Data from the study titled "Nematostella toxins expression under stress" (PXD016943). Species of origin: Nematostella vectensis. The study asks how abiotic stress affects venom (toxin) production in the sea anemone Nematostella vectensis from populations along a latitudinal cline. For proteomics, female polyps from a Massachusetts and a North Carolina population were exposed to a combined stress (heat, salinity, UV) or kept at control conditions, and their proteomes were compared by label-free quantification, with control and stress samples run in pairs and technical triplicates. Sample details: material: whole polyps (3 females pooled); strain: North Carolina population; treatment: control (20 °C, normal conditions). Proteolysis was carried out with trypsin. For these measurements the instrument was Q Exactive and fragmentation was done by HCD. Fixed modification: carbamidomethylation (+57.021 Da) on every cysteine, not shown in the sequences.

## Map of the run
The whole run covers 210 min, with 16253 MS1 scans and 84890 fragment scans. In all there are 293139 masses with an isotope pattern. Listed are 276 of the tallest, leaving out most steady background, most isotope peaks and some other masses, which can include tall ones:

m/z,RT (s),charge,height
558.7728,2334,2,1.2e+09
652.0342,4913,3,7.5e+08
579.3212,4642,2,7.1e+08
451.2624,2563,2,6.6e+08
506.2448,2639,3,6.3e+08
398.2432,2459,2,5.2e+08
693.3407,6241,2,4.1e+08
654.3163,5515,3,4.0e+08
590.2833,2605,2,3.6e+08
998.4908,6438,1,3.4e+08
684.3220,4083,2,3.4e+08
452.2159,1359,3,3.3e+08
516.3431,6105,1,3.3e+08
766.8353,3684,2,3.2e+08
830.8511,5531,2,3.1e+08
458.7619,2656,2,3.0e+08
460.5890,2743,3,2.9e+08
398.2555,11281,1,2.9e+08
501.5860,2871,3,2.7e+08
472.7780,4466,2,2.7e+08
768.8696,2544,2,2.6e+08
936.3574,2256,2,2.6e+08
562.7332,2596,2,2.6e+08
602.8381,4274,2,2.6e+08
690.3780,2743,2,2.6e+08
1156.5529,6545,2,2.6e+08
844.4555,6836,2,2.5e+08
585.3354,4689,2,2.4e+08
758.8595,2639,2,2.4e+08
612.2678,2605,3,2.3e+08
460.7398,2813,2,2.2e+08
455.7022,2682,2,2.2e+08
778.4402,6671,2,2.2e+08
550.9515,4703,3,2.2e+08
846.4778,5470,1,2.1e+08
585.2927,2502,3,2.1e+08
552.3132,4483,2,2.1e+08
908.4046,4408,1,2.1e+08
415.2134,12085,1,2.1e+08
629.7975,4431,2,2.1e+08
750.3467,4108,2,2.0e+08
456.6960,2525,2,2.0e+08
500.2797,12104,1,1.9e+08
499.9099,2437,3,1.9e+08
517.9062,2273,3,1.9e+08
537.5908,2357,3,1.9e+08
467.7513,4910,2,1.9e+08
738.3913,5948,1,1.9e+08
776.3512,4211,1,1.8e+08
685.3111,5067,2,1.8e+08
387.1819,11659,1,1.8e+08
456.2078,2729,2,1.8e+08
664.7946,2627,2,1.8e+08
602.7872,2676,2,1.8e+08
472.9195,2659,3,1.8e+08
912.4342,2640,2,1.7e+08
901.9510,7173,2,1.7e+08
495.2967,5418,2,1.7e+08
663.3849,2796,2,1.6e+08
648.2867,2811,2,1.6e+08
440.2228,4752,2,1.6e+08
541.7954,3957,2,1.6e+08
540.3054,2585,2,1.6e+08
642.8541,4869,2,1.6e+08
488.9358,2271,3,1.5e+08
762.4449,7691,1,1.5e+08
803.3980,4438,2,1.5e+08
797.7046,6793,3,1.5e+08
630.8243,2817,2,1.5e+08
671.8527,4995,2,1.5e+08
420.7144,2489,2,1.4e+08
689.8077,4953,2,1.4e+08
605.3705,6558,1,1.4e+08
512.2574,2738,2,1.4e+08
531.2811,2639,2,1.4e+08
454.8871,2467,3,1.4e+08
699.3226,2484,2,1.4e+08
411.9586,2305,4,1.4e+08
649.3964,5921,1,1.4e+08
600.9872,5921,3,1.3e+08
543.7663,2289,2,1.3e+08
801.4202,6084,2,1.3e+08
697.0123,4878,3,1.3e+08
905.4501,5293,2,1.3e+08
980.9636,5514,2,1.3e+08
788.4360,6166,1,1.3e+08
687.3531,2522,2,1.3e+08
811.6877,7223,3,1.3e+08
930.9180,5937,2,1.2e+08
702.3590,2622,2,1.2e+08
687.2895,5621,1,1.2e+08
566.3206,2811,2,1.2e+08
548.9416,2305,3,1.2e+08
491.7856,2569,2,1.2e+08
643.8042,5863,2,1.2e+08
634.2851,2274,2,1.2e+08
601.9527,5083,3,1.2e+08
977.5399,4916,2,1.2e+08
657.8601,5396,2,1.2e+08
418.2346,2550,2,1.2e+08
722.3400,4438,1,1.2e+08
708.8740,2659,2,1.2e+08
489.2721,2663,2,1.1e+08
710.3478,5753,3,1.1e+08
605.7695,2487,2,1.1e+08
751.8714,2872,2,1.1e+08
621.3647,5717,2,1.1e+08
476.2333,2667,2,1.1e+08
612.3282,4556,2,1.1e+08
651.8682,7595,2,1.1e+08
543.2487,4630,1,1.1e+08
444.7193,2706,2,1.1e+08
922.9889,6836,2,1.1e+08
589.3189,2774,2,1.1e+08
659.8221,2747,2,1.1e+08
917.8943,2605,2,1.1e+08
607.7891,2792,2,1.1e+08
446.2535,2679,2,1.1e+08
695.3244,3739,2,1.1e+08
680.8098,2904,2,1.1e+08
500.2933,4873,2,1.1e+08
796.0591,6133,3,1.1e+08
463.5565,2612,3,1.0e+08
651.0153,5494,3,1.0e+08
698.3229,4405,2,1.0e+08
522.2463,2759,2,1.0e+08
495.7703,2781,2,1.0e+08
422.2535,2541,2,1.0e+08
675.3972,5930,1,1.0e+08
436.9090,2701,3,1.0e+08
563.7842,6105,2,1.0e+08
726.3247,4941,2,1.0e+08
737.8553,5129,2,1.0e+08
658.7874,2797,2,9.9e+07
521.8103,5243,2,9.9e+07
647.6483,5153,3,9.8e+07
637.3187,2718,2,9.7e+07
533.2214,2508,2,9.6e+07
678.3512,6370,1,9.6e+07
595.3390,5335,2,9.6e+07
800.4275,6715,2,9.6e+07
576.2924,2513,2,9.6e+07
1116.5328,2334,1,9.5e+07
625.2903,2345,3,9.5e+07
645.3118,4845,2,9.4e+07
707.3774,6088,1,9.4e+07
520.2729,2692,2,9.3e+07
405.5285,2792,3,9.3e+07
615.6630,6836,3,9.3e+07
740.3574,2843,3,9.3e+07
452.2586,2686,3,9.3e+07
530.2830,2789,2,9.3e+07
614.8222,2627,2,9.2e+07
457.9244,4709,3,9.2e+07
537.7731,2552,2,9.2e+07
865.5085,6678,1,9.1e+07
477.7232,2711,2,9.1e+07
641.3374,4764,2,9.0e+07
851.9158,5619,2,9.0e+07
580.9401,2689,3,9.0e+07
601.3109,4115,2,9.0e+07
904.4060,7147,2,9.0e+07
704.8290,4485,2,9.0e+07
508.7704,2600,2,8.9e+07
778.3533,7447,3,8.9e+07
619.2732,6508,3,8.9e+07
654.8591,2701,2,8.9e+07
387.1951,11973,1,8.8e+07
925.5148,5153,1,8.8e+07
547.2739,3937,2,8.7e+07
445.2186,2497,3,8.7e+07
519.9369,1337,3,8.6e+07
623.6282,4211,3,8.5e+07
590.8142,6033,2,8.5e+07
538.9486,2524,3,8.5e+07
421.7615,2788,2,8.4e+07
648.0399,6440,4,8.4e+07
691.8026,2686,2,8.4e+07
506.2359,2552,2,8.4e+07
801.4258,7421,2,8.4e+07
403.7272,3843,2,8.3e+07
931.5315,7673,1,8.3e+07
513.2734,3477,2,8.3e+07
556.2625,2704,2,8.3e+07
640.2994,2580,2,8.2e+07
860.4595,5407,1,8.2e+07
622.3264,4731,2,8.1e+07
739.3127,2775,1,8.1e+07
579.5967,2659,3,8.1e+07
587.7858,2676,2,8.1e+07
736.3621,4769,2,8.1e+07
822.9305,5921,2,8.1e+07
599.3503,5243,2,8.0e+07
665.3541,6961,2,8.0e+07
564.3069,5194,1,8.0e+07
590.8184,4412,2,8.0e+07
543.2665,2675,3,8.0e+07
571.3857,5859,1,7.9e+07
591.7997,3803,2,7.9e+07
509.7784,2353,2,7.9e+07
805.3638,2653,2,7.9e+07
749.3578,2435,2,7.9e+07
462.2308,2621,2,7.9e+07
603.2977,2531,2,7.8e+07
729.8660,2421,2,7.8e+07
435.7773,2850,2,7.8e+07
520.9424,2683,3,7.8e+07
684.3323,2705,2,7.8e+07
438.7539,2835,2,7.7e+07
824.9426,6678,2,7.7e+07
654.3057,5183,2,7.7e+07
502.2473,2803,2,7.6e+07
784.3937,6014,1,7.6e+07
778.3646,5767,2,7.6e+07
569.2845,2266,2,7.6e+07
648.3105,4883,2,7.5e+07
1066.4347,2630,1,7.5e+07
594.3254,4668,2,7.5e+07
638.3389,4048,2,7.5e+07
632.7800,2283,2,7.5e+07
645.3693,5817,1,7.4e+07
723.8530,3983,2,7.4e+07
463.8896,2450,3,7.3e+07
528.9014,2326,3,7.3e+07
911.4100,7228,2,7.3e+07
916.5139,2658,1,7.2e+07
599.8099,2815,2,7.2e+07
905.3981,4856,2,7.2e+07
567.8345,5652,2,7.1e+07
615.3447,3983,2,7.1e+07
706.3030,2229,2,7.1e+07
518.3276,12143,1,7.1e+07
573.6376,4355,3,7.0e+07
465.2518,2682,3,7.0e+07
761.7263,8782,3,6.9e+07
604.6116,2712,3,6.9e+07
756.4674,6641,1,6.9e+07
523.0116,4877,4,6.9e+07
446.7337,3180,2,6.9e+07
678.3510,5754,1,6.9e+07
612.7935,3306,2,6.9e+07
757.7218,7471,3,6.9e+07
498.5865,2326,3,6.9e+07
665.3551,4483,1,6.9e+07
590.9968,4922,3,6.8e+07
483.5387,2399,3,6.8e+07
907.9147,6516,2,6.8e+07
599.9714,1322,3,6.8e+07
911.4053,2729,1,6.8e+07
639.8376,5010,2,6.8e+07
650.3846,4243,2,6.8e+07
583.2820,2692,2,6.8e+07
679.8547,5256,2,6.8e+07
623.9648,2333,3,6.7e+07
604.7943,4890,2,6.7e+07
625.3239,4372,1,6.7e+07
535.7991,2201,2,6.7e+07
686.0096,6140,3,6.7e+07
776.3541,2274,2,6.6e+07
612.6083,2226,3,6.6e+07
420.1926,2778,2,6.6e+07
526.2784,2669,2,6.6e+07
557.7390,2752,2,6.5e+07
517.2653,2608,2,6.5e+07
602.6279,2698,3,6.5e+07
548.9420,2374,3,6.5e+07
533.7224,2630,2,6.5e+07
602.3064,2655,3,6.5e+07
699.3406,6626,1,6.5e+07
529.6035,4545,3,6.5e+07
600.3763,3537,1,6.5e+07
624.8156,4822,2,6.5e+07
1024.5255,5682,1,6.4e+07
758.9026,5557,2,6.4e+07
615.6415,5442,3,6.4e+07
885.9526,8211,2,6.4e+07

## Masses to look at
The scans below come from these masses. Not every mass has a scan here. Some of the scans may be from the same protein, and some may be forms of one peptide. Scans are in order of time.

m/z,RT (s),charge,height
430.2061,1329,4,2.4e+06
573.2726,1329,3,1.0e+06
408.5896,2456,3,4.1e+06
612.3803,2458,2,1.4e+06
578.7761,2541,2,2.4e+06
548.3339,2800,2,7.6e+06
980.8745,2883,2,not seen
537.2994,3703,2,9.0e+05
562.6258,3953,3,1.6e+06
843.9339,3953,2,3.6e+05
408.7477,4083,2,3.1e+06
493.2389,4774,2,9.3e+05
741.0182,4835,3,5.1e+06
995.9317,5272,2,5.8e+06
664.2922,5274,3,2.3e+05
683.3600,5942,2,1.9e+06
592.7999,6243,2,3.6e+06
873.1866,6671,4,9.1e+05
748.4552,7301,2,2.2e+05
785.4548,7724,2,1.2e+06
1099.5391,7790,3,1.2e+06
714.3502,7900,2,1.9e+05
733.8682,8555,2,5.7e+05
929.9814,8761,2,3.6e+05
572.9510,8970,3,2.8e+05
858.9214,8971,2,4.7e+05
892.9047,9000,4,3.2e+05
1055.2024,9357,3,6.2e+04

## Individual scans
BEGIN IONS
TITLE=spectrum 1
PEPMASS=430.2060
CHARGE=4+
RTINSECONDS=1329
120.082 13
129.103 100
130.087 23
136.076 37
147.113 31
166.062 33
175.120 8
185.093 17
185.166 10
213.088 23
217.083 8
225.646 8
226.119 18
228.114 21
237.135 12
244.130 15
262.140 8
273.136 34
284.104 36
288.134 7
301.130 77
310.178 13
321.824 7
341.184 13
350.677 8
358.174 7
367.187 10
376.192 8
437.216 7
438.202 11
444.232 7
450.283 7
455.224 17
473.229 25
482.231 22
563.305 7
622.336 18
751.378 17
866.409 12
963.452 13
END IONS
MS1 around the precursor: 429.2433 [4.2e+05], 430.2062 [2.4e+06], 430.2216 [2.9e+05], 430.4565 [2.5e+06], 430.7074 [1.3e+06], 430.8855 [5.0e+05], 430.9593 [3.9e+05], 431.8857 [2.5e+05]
Peptide matches: {"YHPDKNPDEGDRFK": 0.99}
Annotation: 147.113 -> y1 +K | 450.283 -> y3 +RF | 225.646 -> y3²⁺ | 622.336 -> y5 +GD | 751.378 -> y6 +E | 376.192 -> y6²⁺ | 866.409 -> y7 +D | 963.452 -> y8 +P | 482.231 -> y8²⁺ | 321.824 -> y8³⁺ | 473.229 -> y12³⁺ | 301.130 -> b2 +YH | 129.103 -> y1-H2O | 130.087 -> y1-NH3 | 367.187 -> y6-H2O²⁺ | 273.136 -> a2 | 185.093 -> internal PD-CO | 213.088 -> internal PD | 244.130 -> internal DK | 341.184 -> internal PDK | 358.174 -> internal DKN | 455.224 -> internal PDKN | 120.082 -> immonium F | 136.076 -> immonium Y

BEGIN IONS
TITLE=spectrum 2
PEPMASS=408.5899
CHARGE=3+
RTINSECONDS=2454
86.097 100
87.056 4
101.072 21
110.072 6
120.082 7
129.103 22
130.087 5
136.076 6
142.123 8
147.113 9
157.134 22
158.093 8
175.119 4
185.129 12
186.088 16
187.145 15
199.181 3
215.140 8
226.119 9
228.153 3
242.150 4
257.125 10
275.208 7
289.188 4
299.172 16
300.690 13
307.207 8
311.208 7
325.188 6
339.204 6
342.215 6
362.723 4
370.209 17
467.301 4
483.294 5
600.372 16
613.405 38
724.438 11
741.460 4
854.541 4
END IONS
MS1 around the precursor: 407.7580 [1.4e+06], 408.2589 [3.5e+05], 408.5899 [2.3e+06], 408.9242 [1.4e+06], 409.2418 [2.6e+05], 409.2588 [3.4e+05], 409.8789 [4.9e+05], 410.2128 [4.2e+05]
Peptide matches: {"LANAIQPGAIKK": 0.99}
Annotation: 147.113 -> y1 +K | 275.208 -> y2 +K | 613.405 -> y6 | 307.207 -> y6²⁺ | 741.460 -> y7 +Q | 854.541 -> y8 +I | 185.129 -> b2 +LA | 299.172 -> b3 +N | 370.209 -> b4 +A | 483.294 -> b5 +I | 129.103 -> y1-H2O | 130.087 -> y1-NH3 | 724.438 -> y7-NH3 | 362.723 -> y7-NH3²⁺ | 157.134 -> a2 | 342.215 -> a4 | 158.093 -> internal AN-CO | 186.088 -> internal AN | 226.119 -> internal QP | 242.150 -> internal IQ | 257.125 -> internal ANA | 339.204 -> internal IQP | 467.301 -> internal PGAIK | 86.097 -> immonium L/I | 87.056 -> immonium N | 101.072 -> immonium Q

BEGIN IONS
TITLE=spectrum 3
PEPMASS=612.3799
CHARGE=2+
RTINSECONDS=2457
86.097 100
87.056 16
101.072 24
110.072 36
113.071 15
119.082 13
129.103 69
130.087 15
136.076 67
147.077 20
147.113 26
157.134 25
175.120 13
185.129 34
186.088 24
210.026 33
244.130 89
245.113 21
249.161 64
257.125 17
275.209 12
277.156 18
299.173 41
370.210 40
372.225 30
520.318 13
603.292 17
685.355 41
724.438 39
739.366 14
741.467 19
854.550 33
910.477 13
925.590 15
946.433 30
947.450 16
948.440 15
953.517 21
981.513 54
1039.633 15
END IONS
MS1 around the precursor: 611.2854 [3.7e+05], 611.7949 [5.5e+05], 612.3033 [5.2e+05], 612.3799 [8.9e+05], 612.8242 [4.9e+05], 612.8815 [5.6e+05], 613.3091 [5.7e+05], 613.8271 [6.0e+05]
The same neutral mass as scan 2, in a different charge state and at about the same time. Shared peaks include that scan's b2, b3, b4, y1, y2, y7 and y8.
Peptide matches: {"LANAIQPGAIKK": 0.99}
Annotation: 147.113 -> y1 +K | 275.209 -> y2 +K | 741.467 -> y7 | 854.550 -> y8 +I | 925.590 -> y9 +A | 1039.633 -> y10 +N | 520.318 -> y10²⁺ | 185.129 -> b2 +LA | 299.173 -> b3 +N | 370.210 -> b4 +A | 129.103 -> y1-H2O | 130.087 -> y1-NH3 | 724.438 -> y7-NH3 | 157.134 -> a2 | 257.125 -> internal ANA | 86.097 -> immonium L/I | 87.056 -> immonium N | 101.072 -> immonium Q

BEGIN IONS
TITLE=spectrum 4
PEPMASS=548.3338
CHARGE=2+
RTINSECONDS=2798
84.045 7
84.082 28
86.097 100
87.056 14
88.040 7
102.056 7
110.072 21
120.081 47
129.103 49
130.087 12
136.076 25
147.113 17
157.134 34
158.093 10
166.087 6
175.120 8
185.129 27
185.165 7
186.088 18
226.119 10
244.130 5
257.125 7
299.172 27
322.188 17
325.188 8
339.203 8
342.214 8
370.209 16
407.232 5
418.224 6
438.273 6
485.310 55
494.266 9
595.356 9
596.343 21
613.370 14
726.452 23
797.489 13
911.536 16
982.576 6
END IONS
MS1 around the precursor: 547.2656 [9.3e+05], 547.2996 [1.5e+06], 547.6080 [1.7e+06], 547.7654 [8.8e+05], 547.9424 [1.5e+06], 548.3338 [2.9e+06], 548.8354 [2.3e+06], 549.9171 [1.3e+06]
Against scan 3, this peptide measures about 128.09 Da lighter. The peaks in common include that scan's b2, b3, b4 and y1. Shifted by that mass: that scan's y7 to 613.370 (y6 here), y8 to 726.452 (y7 here), y9 to 797.489 (y8 here), y10 to 911.536 (y9 here).
Peptide matches: {"LANAIQPGAIK": 0.99}
Annotation: 147.113 -> y1 +K | 485.310 -> y5 | 613.370 -> y6 +Q | 726.452 -> y7 +I | 797.489 -> y8 +A | 911.536 -> y9 +N | 982.576 -> y10 +A | 185.129 -> b2 +LA | 299.172 -> b3 +N | 370.209 -> b4 +A | 129.103 -> y1-H2O | 130.087 -> y1-NH3 | 596.343 -> y6-NH3 | 157.134 -> a2 | 342.214 -> a4 | 158.093 -> internal AN-CO | 186.088 -> internal AN | 226.119 -> internal QP | 257.125 -> internal ANA | 339.203 -> internal IQP | 84.045 -> immonium Q-NH3 | 84.082 -> immonium K-NH3 | 86.097 -> immonium L/I | 87.056 -> immonium N

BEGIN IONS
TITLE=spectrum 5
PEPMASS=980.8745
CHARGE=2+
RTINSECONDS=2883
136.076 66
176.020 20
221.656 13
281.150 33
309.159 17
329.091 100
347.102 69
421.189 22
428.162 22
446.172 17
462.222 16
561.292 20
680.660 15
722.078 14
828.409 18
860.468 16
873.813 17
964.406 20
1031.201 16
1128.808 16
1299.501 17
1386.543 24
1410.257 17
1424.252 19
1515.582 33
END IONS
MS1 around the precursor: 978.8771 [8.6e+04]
Peptide matches: {"EGCVESCQTCHGSGMYV": 0.90}
Annotation: 281.150 -> y2 +YV | 1299.501 -> y11 | 1386.543 -> y12 +S | 1515.582 -> y13 +E | 347.102 -> b3 +EGC | 446.172 -> b4 +V | 329.091 -> b3-H2O | 428.162 -> b4-H2O | 136.076 -> immonium Y

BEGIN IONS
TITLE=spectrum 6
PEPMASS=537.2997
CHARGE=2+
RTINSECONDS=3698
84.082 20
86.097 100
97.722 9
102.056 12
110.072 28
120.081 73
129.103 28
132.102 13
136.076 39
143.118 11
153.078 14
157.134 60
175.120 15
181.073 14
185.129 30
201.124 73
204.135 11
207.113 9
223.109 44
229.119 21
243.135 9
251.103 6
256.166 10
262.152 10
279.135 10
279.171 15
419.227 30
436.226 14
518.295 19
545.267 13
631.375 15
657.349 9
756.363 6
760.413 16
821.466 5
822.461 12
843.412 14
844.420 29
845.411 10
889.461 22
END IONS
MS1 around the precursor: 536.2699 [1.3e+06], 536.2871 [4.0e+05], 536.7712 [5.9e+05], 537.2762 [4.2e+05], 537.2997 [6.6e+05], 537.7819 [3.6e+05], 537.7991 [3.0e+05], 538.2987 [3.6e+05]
Peptide matches: {"ALEELVSQGK": 0.99}
Annotation: 204.135 -> y2 +GK | 419.227 -> y4 +SQ | 518.295 -> y5 +V | 631.375 -> y6 +L | 760.413 -> y7 +E | 889.461 -> y8 +E | 185.129 -> b2 +AL | 129.103 -> y1-H2O | 436.226 -> y8-H2O²⁺ | 157.134 -> a2 | 84.082 -> immonium K-NH3 | 86.097 -> immonium L/I | 102.056 -> immonium E

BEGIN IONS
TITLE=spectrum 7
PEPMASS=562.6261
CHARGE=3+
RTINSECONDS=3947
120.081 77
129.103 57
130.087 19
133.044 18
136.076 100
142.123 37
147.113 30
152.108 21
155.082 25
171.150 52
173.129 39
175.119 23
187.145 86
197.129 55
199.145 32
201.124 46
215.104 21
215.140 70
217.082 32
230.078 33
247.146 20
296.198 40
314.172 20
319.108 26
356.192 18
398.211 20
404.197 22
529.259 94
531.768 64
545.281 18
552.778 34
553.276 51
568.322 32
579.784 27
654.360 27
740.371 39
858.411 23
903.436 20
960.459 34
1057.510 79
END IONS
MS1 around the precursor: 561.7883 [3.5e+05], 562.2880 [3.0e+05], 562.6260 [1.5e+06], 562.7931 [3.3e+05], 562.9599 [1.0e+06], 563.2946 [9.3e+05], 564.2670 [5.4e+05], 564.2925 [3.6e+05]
Peptide matches: {"LTVVDTPGYGDGINHK": 0.99}
Annotation: 147.113 -> y1 +K | 568.322 -> y5 | 740.371 -> y7 +GD | 903.436 -> y8 +Y | 960.459 -> y9 +G | 1057.510 -> y10 +P | 529.259 -> y10²⁺ | 579.784 -> y11²⁺ +T | 215.140 -> b2 +LT | 129.103 -> y1-H2O | 130.087 -> y1-NH3 | 197.129 -> b2-H2O | 296.198 -> b3-H2O | 187.145 -> a2 | 155.082 -> internal PG | 171.150 -> internal VV-CO | 173.129 -> internal TV-CO | 199.145 -> internal VV | 201.124 -> internal TV | 215.104 -> internal VD | 217.082 -> internal DT | 230.078 -> internal GDG | 314.172 -> internal VVD | 136.076 -> immonium Y

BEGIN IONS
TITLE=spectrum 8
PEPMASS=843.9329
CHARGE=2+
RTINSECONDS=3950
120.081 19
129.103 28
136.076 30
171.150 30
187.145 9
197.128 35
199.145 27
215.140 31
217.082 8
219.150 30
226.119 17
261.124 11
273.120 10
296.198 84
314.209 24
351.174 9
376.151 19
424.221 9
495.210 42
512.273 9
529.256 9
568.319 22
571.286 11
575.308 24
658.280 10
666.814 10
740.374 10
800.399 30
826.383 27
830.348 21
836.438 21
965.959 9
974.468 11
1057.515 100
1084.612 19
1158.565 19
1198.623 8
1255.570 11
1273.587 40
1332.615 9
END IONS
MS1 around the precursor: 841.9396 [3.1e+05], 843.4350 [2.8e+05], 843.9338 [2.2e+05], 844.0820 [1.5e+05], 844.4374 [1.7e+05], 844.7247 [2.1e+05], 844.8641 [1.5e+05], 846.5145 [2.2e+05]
Peptide matches: {"LTVVDTPGYGDGINHK picked at isotope +1": 0.90}
Annotation: 568.319 -> y5 | 740.374 -> y7 +GD | 1057.515 -> y10 +PGY | 529.256 -> y10²⁺ | 1158.565 -> y11 +T | 1273.587 -> y12 +D | 215.140 -> b2 +LT | 314.209 -> b3 +V | 129.103 -> y1-H2O | 1255.570 -> y12-H2O | 197.128 -> b2-H2O | 296.198 -> b3-H2O | 187.145 -> a2 | 171.150 -> internal VV-CO | 199.145 -> internal VV | 217.082 -> internal DT | 136.076 -> immonium Y

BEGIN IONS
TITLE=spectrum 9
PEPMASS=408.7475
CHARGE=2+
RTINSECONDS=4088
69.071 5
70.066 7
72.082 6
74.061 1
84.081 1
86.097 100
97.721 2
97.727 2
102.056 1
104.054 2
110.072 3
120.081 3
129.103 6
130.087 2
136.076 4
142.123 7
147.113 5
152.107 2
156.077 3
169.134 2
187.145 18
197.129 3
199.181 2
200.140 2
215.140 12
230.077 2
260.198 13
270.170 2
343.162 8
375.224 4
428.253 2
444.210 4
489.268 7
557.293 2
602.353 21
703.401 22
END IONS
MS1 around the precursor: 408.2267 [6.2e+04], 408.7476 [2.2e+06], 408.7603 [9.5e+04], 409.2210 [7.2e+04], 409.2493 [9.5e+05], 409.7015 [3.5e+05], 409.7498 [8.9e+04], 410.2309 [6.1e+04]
Peptide matches: {"ITLNDLK": 0.70, "ITAAEALK": 0.25}
Another sequence also explains some of the peaks.
Annotation, assuming the first: 147.113 -> y1 +K | 260.198 -> y2 +L | 375.224 -> y3 +D | 489.268 -> y4 +N | 602.353 -> y5 +L | 703.401 -> y6 +T | 215.140 -> b2 +IT | 557.293 -> b5 +LND | 129.103 -> y1-H2O | 130.087 -> y1-NH3 | 197.129 -> b2-H2O | 187.145 -> a2 | 230.077 -> internal ND | 343.162 -> internal LND | 444.210 -> internal TLND | 74.061 -> immonium T | 84.081 -> immonium K-NH3 | 86.097 -> immonium L/I

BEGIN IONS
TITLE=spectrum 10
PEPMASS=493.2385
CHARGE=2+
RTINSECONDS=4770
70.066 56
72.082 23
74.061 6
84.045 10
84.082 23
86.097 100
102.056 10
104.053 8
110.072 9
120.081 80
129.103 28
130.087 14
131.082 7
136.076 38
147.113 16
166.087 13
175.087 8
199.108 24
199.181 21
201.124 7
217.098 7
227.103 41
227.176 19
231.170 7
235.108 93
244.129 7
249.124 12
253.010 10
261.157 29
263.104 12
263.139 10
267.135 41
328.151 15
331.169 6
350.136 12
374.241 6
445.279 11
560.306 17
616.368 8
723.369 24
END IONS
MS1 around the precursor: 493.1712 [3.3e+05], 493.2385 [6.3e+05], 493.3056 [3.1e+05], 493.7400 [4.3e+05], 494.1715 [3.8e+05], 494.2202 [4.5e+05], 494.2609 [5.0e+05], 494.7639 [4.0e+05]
Peptide matches: no peptide assigned

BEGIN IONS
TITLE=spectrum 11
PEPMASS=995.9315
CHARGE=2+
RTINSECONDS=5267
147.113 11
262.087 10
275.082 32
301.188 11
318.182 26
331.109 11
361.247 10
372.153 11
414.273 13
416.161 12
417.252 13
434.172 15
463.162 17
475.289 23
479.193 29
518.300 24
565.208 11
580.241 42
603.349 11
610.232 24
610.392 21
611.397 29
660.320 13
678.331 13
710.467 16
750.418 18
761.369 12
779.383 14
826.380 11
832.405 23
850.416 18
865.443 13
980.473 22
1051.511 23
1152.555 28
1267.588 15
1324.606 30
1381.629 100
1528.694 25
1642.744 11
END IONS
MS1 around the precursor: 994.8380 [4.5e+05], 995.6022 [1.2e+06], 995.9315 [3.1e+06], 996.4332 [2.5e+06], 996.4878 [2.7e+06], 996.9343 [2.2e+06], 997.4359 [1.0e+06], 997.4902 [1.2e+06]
Peptide matches: {"TSCNFGGDTADDFQNTLK": 0.99}
Annotation: 147.113 -> y1 +K | 361.247 -> y3 +TL | 475.289 -> y4 +N | 603.349 -> y5 +Q | 750.418 -> y6 +F | 865.443 -> y7 +D | 980.473 -> y8 +D | 1051.511 -> y9 +A | 1152.555 -> y10 +T | 1267.588 -> y11 +D | 1324.606 -> y12 +G | 1381.629 -> y13 +G | 1528.694 -> y14 +F | 1642.744 -> y15 +N | 463.162 -> b4 | 610.232 -> b5 +F | 331.109 -> b3-H2O | 275.082 -> internal CN

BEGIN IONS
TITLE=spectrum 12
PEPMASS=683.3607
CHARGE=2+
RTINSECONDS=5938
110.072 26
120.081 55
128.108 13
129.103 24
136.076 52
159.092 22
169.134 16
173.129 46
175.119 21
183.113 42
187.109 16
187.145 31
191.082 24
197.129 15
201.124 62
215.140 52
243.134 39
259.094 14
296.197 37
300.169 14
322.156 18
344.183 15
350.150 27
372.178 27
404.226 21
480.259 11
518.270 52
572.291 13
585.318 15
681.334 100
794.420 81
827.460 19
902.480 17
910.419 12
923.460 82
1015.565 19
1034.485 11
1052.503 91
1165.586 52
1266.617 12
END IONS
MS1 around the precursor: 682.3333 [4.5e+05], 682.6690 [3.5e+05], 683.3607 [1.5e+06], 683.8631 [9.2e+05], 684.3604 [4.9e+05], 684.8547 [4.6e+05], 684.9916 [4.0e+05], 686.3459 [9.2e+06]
Peptide matches: {"VTLEELYNGATR": 0.99}
Annotation: 175.119 -> y1 +R | 404.226 -> y4 +GAT | 518.270 -> y5 +N | 681.334 -> y6 +Y | 794.420 -> y7 +L | 923.460 -> y8 +E | 1052.503 -> y9 +E | 1165.586 -> y10 +L | 201.124 -> b2 +VT | 572.291 -> b5 +LEE | 1034.485 -> y9-H2O | 183.113 -> b2-H2O | 296.197 -> b3-H2O | 173.129 -> a2 | 187.145 -> internal TL-CO | 197.129 -> internal TL-H2O | 215.140 -> internal TL | 243.134 -> internal LE | 259.094 -> internal EE | 344.183 -> internal TLE | 372.178 -> internal LEE | 136.076 -> immonium Y

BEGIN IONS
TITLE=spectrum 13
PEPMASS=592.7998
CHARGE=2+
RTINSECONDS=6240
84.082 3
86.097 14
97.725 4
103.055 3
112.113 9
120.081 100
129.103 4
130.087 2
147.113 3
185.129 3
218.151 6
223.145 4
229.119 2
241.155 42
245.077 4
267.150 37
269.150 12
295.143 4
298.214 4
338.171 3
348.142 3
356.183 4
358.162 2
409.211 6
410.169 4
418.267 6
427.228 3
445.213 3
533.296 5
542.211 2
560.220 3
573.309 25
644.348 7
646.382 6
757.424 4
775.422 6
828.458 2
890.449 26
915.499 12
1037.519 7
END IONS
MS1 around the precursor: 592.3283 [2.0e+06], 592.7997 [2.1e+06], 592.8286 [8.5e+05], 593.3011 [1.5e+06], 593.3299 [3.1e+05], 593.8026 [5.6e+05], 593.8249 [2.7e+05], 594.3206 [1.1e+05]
Peptide matches: {"FFDDSLKNAK": 0.40}
Annotation: 147.113 -> y1 +K | 218.151 -> y2 +A | 775.422 -> y7 | 890.449 -> y8 +D | 1037.519 -> y9 +F | 295.143 -> b2 +FF | 410.169 -> b3 +D | 129.103 -> y1-H2O | 130.087 -> y1-NH3 | 757.424 -> y7-H2O | 267.150 -> a2 | 84.082 -> immonium K-NH3 | 86.097 -> immonium L/I | 120.081 -> immonium F

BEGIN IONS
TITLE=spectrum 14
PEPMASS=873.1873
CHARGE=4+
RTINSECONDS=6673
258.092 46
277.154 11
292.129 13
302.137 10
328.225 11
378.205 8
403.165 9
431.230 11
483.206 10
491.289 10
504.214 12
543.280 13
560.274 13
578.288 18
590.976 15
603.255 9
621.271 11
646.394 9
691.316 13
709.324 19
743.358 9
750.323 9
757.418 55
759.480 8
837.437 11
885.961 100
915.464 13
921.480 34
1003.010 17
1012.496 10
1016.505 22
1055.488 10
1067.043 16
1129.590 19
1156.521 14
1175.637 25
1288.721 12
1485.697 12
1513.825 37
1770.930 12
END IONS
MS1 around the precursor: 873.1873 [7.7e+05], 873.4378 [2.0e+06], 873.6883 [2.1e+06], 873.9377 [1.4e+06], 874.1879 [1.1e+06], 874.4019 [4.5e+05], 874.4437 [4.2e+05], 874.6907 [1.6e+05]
Peptide matches: {"TLLDGDKGPNTGGMGAYAPCPQISDDVLETIKR": 0.90}
Annotation: 646.394 -> y5 | 759.480 -> y6 +L | 1175.637 -> y10 | 1288.721 -> y11 +I | 1513.825 -> y13 +PQ | 757.418 -> y13²⁺ | 837.437 -> y14²⁺ +C | 1770.930 -> y15 +P | 885.961 -> y15²⁺ | 590.976 -> y15³⁺ | 921.480 -> y16²⁺ +A | 1003.010 -> y17²⁺ +Y | 1067.043 -> y19²⁺ +GA | 1016.505 -> y29³⁺ | 328.225 -> b3 +TLL | 1485.697 -> b16 | 743.358 -> b16²⁺ | 258.092 -> internal PC | 292.129 -> internal GAY | 483.206 -> internal PCPQ

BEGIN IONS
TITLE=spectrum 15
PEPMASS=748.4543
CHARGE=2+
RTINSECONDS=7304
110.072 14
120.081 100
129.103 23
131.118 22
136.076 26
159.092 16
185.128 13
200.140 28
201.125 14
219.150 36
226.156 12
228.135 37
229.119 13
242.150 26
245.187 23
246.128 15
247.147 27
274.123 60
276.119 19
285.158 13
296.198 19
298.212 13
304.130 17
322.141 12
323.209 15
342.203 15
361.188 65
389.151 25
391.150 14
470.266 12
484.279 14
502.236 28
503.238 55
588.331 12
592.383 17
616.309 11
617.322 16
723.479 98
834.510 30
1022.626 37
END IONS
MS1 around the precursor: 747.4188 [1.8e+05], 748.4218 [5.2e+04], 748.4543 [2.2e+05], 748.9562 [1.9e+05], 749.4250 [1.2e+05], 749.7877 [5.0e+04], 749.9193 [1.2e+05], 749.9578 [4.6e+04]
Peptide matches: {"FVNLGIEPPKGVLL": 0.80}
Annotation: 245.187 -> y2 +LL | 723.479 -> y7 | 1022.626 -> y10 +GIE | 247.147 -> b2 +FV | 361.188 -> b3 +N | 834.510 -> y8-H2O | 219.150 -> a2 | 285.158 -> internal NLG | 323.209 -> internal PPK | 592.383 -> internal PPKGVL | 120.081 -> immonium F

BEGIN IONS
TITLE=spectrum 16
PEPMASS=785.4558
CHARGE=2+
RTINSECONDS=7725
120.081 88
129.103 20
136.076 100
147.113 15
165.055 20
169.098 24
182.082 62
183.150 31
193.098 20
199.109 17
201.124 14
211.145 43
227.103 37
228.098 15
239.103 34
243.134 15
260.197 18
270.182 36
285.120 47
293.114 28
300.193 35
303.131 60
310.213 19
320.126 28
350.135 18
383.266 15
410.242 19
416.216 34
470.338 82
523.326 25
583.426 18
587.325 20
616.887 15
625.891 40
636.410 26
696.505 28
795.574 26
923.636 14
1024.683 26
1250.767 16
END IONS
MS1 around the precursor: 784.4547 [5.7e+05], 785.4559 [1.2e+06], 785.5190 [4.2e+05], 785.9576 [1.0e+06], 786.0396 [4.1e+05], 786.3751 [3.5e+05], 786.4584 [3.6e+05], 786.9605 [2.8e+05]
Peptide matches: {"FGDPETQVLLPLLK": 0.99}
Annotation: 147.113 -> y1 +K | 260.197 -> y2 +L | 470.338 -> y4 +PL | 583.426 -> y5 +L | 696.505 -> y6 +L | 795.574 -> y7 +V | 923.636 -> y8 +Q | 1024.683 -> y9 +T | 1250.767 -> y11 +PE | 625.891 -> y11²⁺ | 320.126 -> b3 +FGD | 129.103 -> y1-H2O | 616.887 -> y11-H2O²⁺ | 120.081 -> immonium F

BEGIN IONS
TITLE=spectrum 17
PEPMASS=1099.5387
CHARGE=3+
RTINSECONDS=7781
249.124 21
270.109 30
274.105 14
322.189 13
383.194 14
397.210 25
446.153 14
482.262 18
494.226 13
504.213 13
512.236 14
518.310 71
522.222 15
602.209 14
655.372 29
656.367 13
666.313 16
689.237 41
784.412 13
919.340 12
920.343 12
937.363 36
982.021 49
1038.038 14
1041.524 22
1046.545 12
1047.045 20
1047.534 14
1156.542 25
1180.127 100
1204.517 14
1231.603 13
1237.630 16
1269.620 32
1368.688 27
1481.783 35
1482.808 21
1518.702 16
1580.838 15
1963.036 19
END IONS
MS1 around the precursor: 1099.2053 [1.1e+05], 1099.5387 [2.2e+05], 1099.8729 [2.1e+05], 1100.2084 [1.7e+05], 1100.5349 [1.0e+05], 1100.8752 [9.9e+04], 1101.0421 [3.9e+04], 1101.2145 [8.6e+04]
Peptide matches: {"TFSGEGDQDPGIEPGDIVIVLDEQEHPVFR picked at isotope +1": 0.99}
Annotation: 322.189 -> y2 +FR | 518.310 -> y4 +PV | 655.372 -> y5 +H | 784.412 -> y6 +E | 1041.524 -> y8 +EQ | 1156.542 -> y9 +D | 1269.620 -> y10 +L | 1368.688 -> y11 +V | 1481.783 -> y12 +I | 1580.838 -> y13 +V | 1963.036 -> y17 | 982.021 -> y17²⁺ | 1046.545 -> y18²⁺ +E | 1180.127 -> y21²⁺ +PGI | 1237.630 -> y22²⁺ +D | 249.124 -> b2 +TF | 522.222 -> b5 +SGE | 937.363 -> b9 | 1204.517 -> b12 +PGI | 1038.038 -> y18-NH3²⁺ | 504.213 -> b5-H2O | 919.340 -> b9-H2O | 920.343 -> b9-NH3 | 494.226 -> a5 | 270.109 -> internal DPG | 274.105 -> internal SGE | 383.194 -> internal DPGI | 397.210 -> internal PGIE | 482.262 -> internal PGDIV | 1047.045 -> y18²⁺ iso1

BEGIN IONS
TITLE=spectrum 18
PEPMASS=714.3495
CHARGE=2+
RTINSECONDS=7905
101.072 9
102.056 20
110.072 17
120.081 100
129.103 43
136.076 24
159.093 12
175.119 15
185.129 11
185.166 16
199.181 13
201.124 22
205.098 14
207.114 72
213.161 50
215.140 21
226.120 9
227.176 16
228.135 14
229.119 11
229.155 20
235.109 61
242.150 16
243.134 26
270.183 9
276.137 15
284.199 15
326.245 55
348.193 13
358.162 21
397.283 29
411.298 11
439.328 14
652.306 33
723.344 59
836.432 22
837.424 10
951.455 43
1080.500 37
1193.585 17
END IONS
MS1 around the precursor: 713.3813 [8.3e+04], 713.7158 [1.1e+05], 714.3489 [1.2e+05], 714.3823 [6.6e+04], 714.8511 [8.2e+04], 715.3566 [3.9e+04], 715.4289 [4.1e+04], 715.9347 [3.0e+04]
Peptide matches: {"SFLEDIASEFNR": 0.99}
Annotation: 175.119 -> y1 +R | 652.306 -> y5 | 723.344 -> y6 +A | 836.432 -> y7 +I | 951.455 -> y8 +D | 1080.500 -> y9 +E | 1193.585 -> y10 +L | 235.109 -> b2 +SF | 348.193 -> b3 +L | 207.114 -> a2 | 185.129 -> internal IA | 201.124 -> internal DI-CO | 215.140 -> internal LE-CO | 229.119 -> internal DI | 243.134 -> internal LE | 358.162 -> internal LED | 102.056 -> immonium E | 120.081 -> immonium F

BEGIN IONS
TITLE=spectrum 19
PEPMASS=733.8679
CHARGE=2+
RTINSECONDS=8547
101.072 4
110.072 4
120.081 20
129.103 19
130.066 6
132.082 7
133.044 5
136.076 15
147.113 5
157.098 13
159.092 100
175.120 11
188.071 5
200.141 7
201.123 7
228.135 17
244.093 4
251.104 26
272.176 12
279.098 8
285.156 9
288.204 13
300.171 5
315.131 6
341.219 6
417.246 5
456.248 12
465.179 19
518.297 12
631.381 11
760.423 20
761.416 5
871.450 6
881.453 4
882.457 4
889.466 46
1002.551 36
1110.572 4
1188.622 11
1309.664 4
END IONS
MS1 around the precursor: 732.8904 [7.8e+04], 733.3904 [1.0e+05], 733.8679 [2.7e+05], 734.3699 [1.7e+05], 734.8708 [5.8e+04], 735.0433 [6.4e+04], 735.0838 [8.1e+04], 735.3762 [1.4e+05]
Peptide matches: {"DYWLEELTELR": 0.99}
Annotation: 175.120 -> y1 +R | 288.204 -> y2 +L | 417.246 -> y3 +E | 518.297 -> y4 +T | 631.381 -> y5 +L | 760.423 -> y6 +E | 889.466 -> y7 +E | 1002.551 -> y8 +L | 1188.622 -> y9 +W | 279.098 -> b2 +DY | 465.179 -> b3 +W | 871.450 -> y7-H2O | 251.104 -> a2 | 272.176 -> internal WL-CO | 300.171 -> internal WL | 136.076 -> immonium Y | 159.092 -> immonium W

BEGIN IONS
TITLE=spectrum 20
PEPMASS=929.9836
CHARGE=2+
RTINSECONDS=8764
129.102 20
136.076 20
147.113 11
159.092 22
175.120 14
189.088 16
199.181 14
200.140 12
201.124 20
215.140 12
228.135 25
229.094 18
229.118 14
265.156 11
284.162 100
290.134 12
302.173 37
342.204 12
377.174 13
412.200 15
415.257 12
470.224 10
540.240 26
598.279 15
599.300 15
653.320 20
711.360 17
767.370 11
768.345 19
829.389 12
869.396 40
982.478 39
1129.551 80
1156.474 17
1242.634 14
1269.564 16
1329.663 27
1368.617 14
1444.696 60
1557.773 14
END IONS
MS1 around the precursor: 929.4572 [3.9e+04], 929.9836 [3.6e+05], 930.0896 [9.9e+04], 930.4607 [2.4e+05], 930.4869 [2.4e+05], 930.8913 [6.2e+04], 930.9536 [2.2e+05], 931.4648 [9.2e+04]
Peptide matches: {"STLIDSLFLTDLYSDR": 0.99}
Annotation: 175.120 -> y1 +R | 377.174 -> y3 +SD | 540.240 -> y4 +Y | 653.320 -> y5 +L | 768.345 -> y6 +D | 869.396 -> y7 +T | 982.478 -> y8 +L | 1129.551 -> y9 +F | 1242.634 -> y10 +L | 1329.663 -> y11 +S | 1444.696 -> y12 +D | 1557.773 -> y13 +I | 189.088 -> b2 +ST | 302.173 -> b3 +L | 415.257 -> b4 +I | 284.162 -> b3-H2O | 599.300 -> b6-H2O | 201.124 -> internal SL | 215.140 -> internal TL | 229.118 -> internal ID | 342.204 -> internal LID | 136.076 -> immonium Y

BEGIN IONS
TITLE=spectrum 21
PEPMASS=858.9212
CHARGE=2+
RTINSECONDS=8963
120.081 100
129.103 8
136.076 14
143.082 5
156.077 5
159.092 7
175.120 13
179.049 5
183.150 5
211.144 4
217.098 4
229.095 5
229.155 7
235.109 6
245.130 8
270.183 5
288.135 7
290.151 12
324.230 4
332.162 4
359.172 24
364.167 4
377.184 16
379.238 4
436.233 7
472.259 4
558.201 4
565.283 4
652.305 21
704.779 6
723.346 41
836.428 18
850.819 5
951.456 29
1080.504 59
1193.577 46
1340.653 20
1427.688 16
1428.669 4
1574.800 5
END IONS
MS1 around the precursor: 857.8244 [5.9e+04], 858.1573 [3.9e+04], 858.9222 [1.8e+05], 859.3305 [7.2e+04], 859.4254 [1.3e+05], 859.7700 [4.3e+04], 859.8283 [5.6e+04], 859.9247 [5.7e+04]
Compared with scan 18, this peptide measures about 289.14 Da heavier. Recurring here: that scan's y1, y5, y6, y7, y8, y9 and y10.
Peptide matches: {"AAFSFLEDIASEFNR": 0.99}
Annotation: 175.120 -> y1 +R | 436.233 -> y3 +FN | 652.305 -> y5 +SE | 723.346 -> y6 +A | 836.428 -> y7 +I | 951.456 -> y8 +D | 1080.504 -> y9 +E | 1193.577 -> y10 +L | 1340.653 -> y11 +F | 1427.688 -> y12 +S | 143.082 -> b2 +AA | 290.151 -> b3 +F | 377.184 -> b4 +S | 1428.669 -> b13 | 359.172 -> b4-H2O | 217.098 -> internal FS-H2O | 235.109 -> internal FS | 120.081 -> immonium F

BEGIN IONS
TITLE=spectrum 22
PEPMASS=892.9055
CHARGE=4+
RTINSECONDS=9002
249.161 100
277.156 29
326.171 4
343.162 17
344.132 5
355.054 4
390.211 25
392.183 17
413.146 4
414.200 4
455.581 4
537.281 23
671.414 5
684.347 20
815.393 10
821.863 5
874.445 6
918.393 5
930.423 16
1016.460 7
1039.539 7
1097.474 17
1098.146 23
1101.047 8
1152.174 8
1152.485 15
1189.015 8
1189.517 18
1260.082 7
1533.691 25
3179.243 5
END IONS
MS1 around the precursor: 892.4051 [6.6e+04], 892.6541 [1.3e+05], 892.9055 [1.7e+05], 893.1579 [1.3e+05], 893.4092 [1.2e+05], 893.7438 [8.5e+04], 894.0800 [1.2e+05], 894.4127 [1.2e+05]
Peptide matches: {"IYDEGGEDAIKGGGEGGGFHSPMDIFDMFFGTGR picked at isotope +2": 0.90}
Annotation: 390.211 -> y4 | 537.281 -> y5 +F | 684.347 -> y6 +F | 815.393 -> y7 +M | 930.423 -> y8 +D | 1533.691 -> y13 | 1097.474 -> y32³⁺ | 277.156 -> b2 +IY | 392.183 -> b3 +D | 1189.015 -> b24²⁺ | 249.161 -> a2 | 344.132 -> internal PMD | 1189.517 -> b24²⁺ iso1

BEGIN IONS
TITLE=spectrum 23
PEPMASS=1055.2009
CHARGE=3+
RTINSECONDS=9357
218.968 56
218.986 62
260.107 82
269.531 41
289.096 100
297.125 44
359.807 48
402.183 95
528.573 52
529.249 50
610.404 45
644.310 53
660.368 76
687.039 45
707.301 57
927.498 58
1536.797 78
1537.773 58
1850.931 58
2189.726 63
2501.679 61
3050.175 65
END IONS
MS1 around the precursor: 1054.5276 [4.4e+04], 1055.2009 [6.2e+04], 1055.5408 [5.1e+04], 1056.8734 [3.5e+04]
Peptide matches: {"CQLIEGQLEDAEQQLEFLNEIQQSIGK picked at isotope +3": 0.55}
Annotation: 660.368 -> y6 | 289.096 -> b2 +CQ | 402.183 -> b3 +L | 644.310 -> b5 +IE

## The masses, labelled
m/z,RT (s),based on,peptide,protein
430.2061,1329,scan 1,YHPDKNPDEGDRFK,DnaJ homolog subfamily A member 1 (A7RZ26)
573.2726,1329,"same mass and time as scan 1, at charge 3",YHPDKNPDEGDRFK,DnaJ homolog subfamily A member 1 (A7RZ26)
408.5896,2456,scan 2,LANAIQPGAIKK,Apple domain-containing protein (A7SC13)
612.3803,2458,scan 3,LANAIQPGAIKK,Apple domain-containing protein (A7SC13)
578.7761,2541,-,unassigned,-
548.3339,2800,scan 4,LANAIQPGAIK,Apple domain-containing protein (A7SC13)
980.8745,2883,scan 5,EGCVESCQTCHGSGMYV,DnaJ homolog subfamily A member 1 (A7RZ26)
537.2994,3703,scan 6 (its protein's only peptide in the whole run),ALEELVSQGK,NADP-dependent oxidoreductase domain-containing protein (A7RPK2) (rests on one peptide)
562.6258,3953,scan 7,LTVVDTPGYGDGINHK,Septin-type G domain-containing protein (A7ST61)
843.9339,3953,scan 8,LTVVDTPGYGDGINHK picked at isotope +1,Septin-type G domain-containing protein (A7ST61)
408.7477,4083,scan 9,ITLNDLK (uncertain),"Apple domain-containing protein (A7SC13), if the peptide is right"
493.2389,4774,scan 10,unassigned,-
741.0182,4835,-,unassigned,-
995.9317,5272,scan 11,TSCNFGGDTADDFQNTLK,Apple domain-containing protein (A7SC13)
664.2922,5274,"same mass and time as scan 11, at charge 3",TSCNFGGDTADDFQNTLK,Apple domain-containing protein (A7SC13)
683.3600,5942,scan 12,VTLEELYNGATR,DnaJ homolog subfamily A member 1 (A7RZ26)
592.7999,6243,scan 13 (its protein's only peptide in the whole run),FFDDSLKNAK (only a guess),"Tetratricopeptide repeat domain 21B (A7RGG0), if the peptide is right (rests on one peptide)"
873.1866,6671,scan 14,TLLDGDKGPNTGGMGAYAPCPQISDDVLETIKR,Trifunctional purine biosynthetic protein adenosine-3 (A7SD96)
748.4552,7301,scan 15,FVNLGIEPPKGVLL (uncertain),"26S proteasome regulatory subunit 7 (A7SFJ3), if the peptide is right"
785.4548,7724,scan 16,FGDPETQVLLPLLK,Trifunctional purine biosynthetic protein adenosine-3 (A7SD96)
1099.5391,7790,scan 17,TFSGEGDQDPGIEPGDIVIVLDEQEHPVFR picked at isotope +1,DnaJ homolog subfamily A member 1 (A7RZ26)
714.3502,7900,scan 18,SFLEDIASEFNR,Vesicle-trafficking protein SEC22b (A7S1V0)
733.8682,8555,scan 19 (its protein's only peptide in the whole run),DYWLEELTELR,phosphoenolpyruvate carboxykinase (GTP) (A7S416) (rests on one peptide)
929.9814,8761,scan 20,STLIDSLFLTDLYSDR,Septin-type G domain-containing protein (A7ST61)
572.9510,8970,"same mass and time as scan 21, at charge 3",AAFSFLEDIASEFNR,Vesicle-trafficking protein SEC22b (A7S1V0)
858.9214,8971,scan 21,AAFSFLEDIASEFNR,Vesicle-trafficking protein SEC22b (A7S1V0)
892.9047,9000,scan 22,IYDEGGEDAIKGGGEGGGFHSPMDIFDMFFGTGR picked at isotope +2,DnaJ homolog subfamily A member 1 (A7RZ26)
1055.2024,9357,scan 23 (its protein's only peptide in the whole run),CQLIEGQLEDAEQQLEFLNEIQQSIGK picked at isotope +3 (uncertain),"Tetratricopeptide repeat domain 21B (A7RGG0), if the peptide is right (rests on one peptide)"

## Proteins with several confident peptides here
- Scans 1, 5, 12, 17 and 22: 5 peptides of DnaJ homolog subfamily A member 1 (NEMVEDRAFT_v1g241689, A7RZ26). These scans cover residues 33-46, 63-96, 114-125, 145-161 and 224-253 of its 403 residues.
- Scans 2, 3, 4 and 11: 3 peptides of Apple domain-containing protein (NEMVEDRAFT_v1g244226, A7SC13). These scans cover residues 406-423 and 650-661 of its 721 residues. Scan 9 may belong here too.
- Scans 7, 8 and 20: 2 peptides of Septin-type G domain-containing protein (NEMVEDRAFT_v1g130720, A7ST61). These scans cover residues 38-53 and 84-99 of its 268 residues.
- Scans 14 and 16: 2 peptides of Trifunctional purine biosynthetic protein adenosine-3 (NEMVEDRAFT_v1g114087, A7SD96). These scans cover residues 222-254 and 295-308 of its 1022 residues.
- Scans 18 and 21: 2 peptides of Vesicle-trafficking protein SEC22b (NEMVEDRAFT_v1g165401, A7S1V0). These scans cover residues 83-97 of its 215 residues.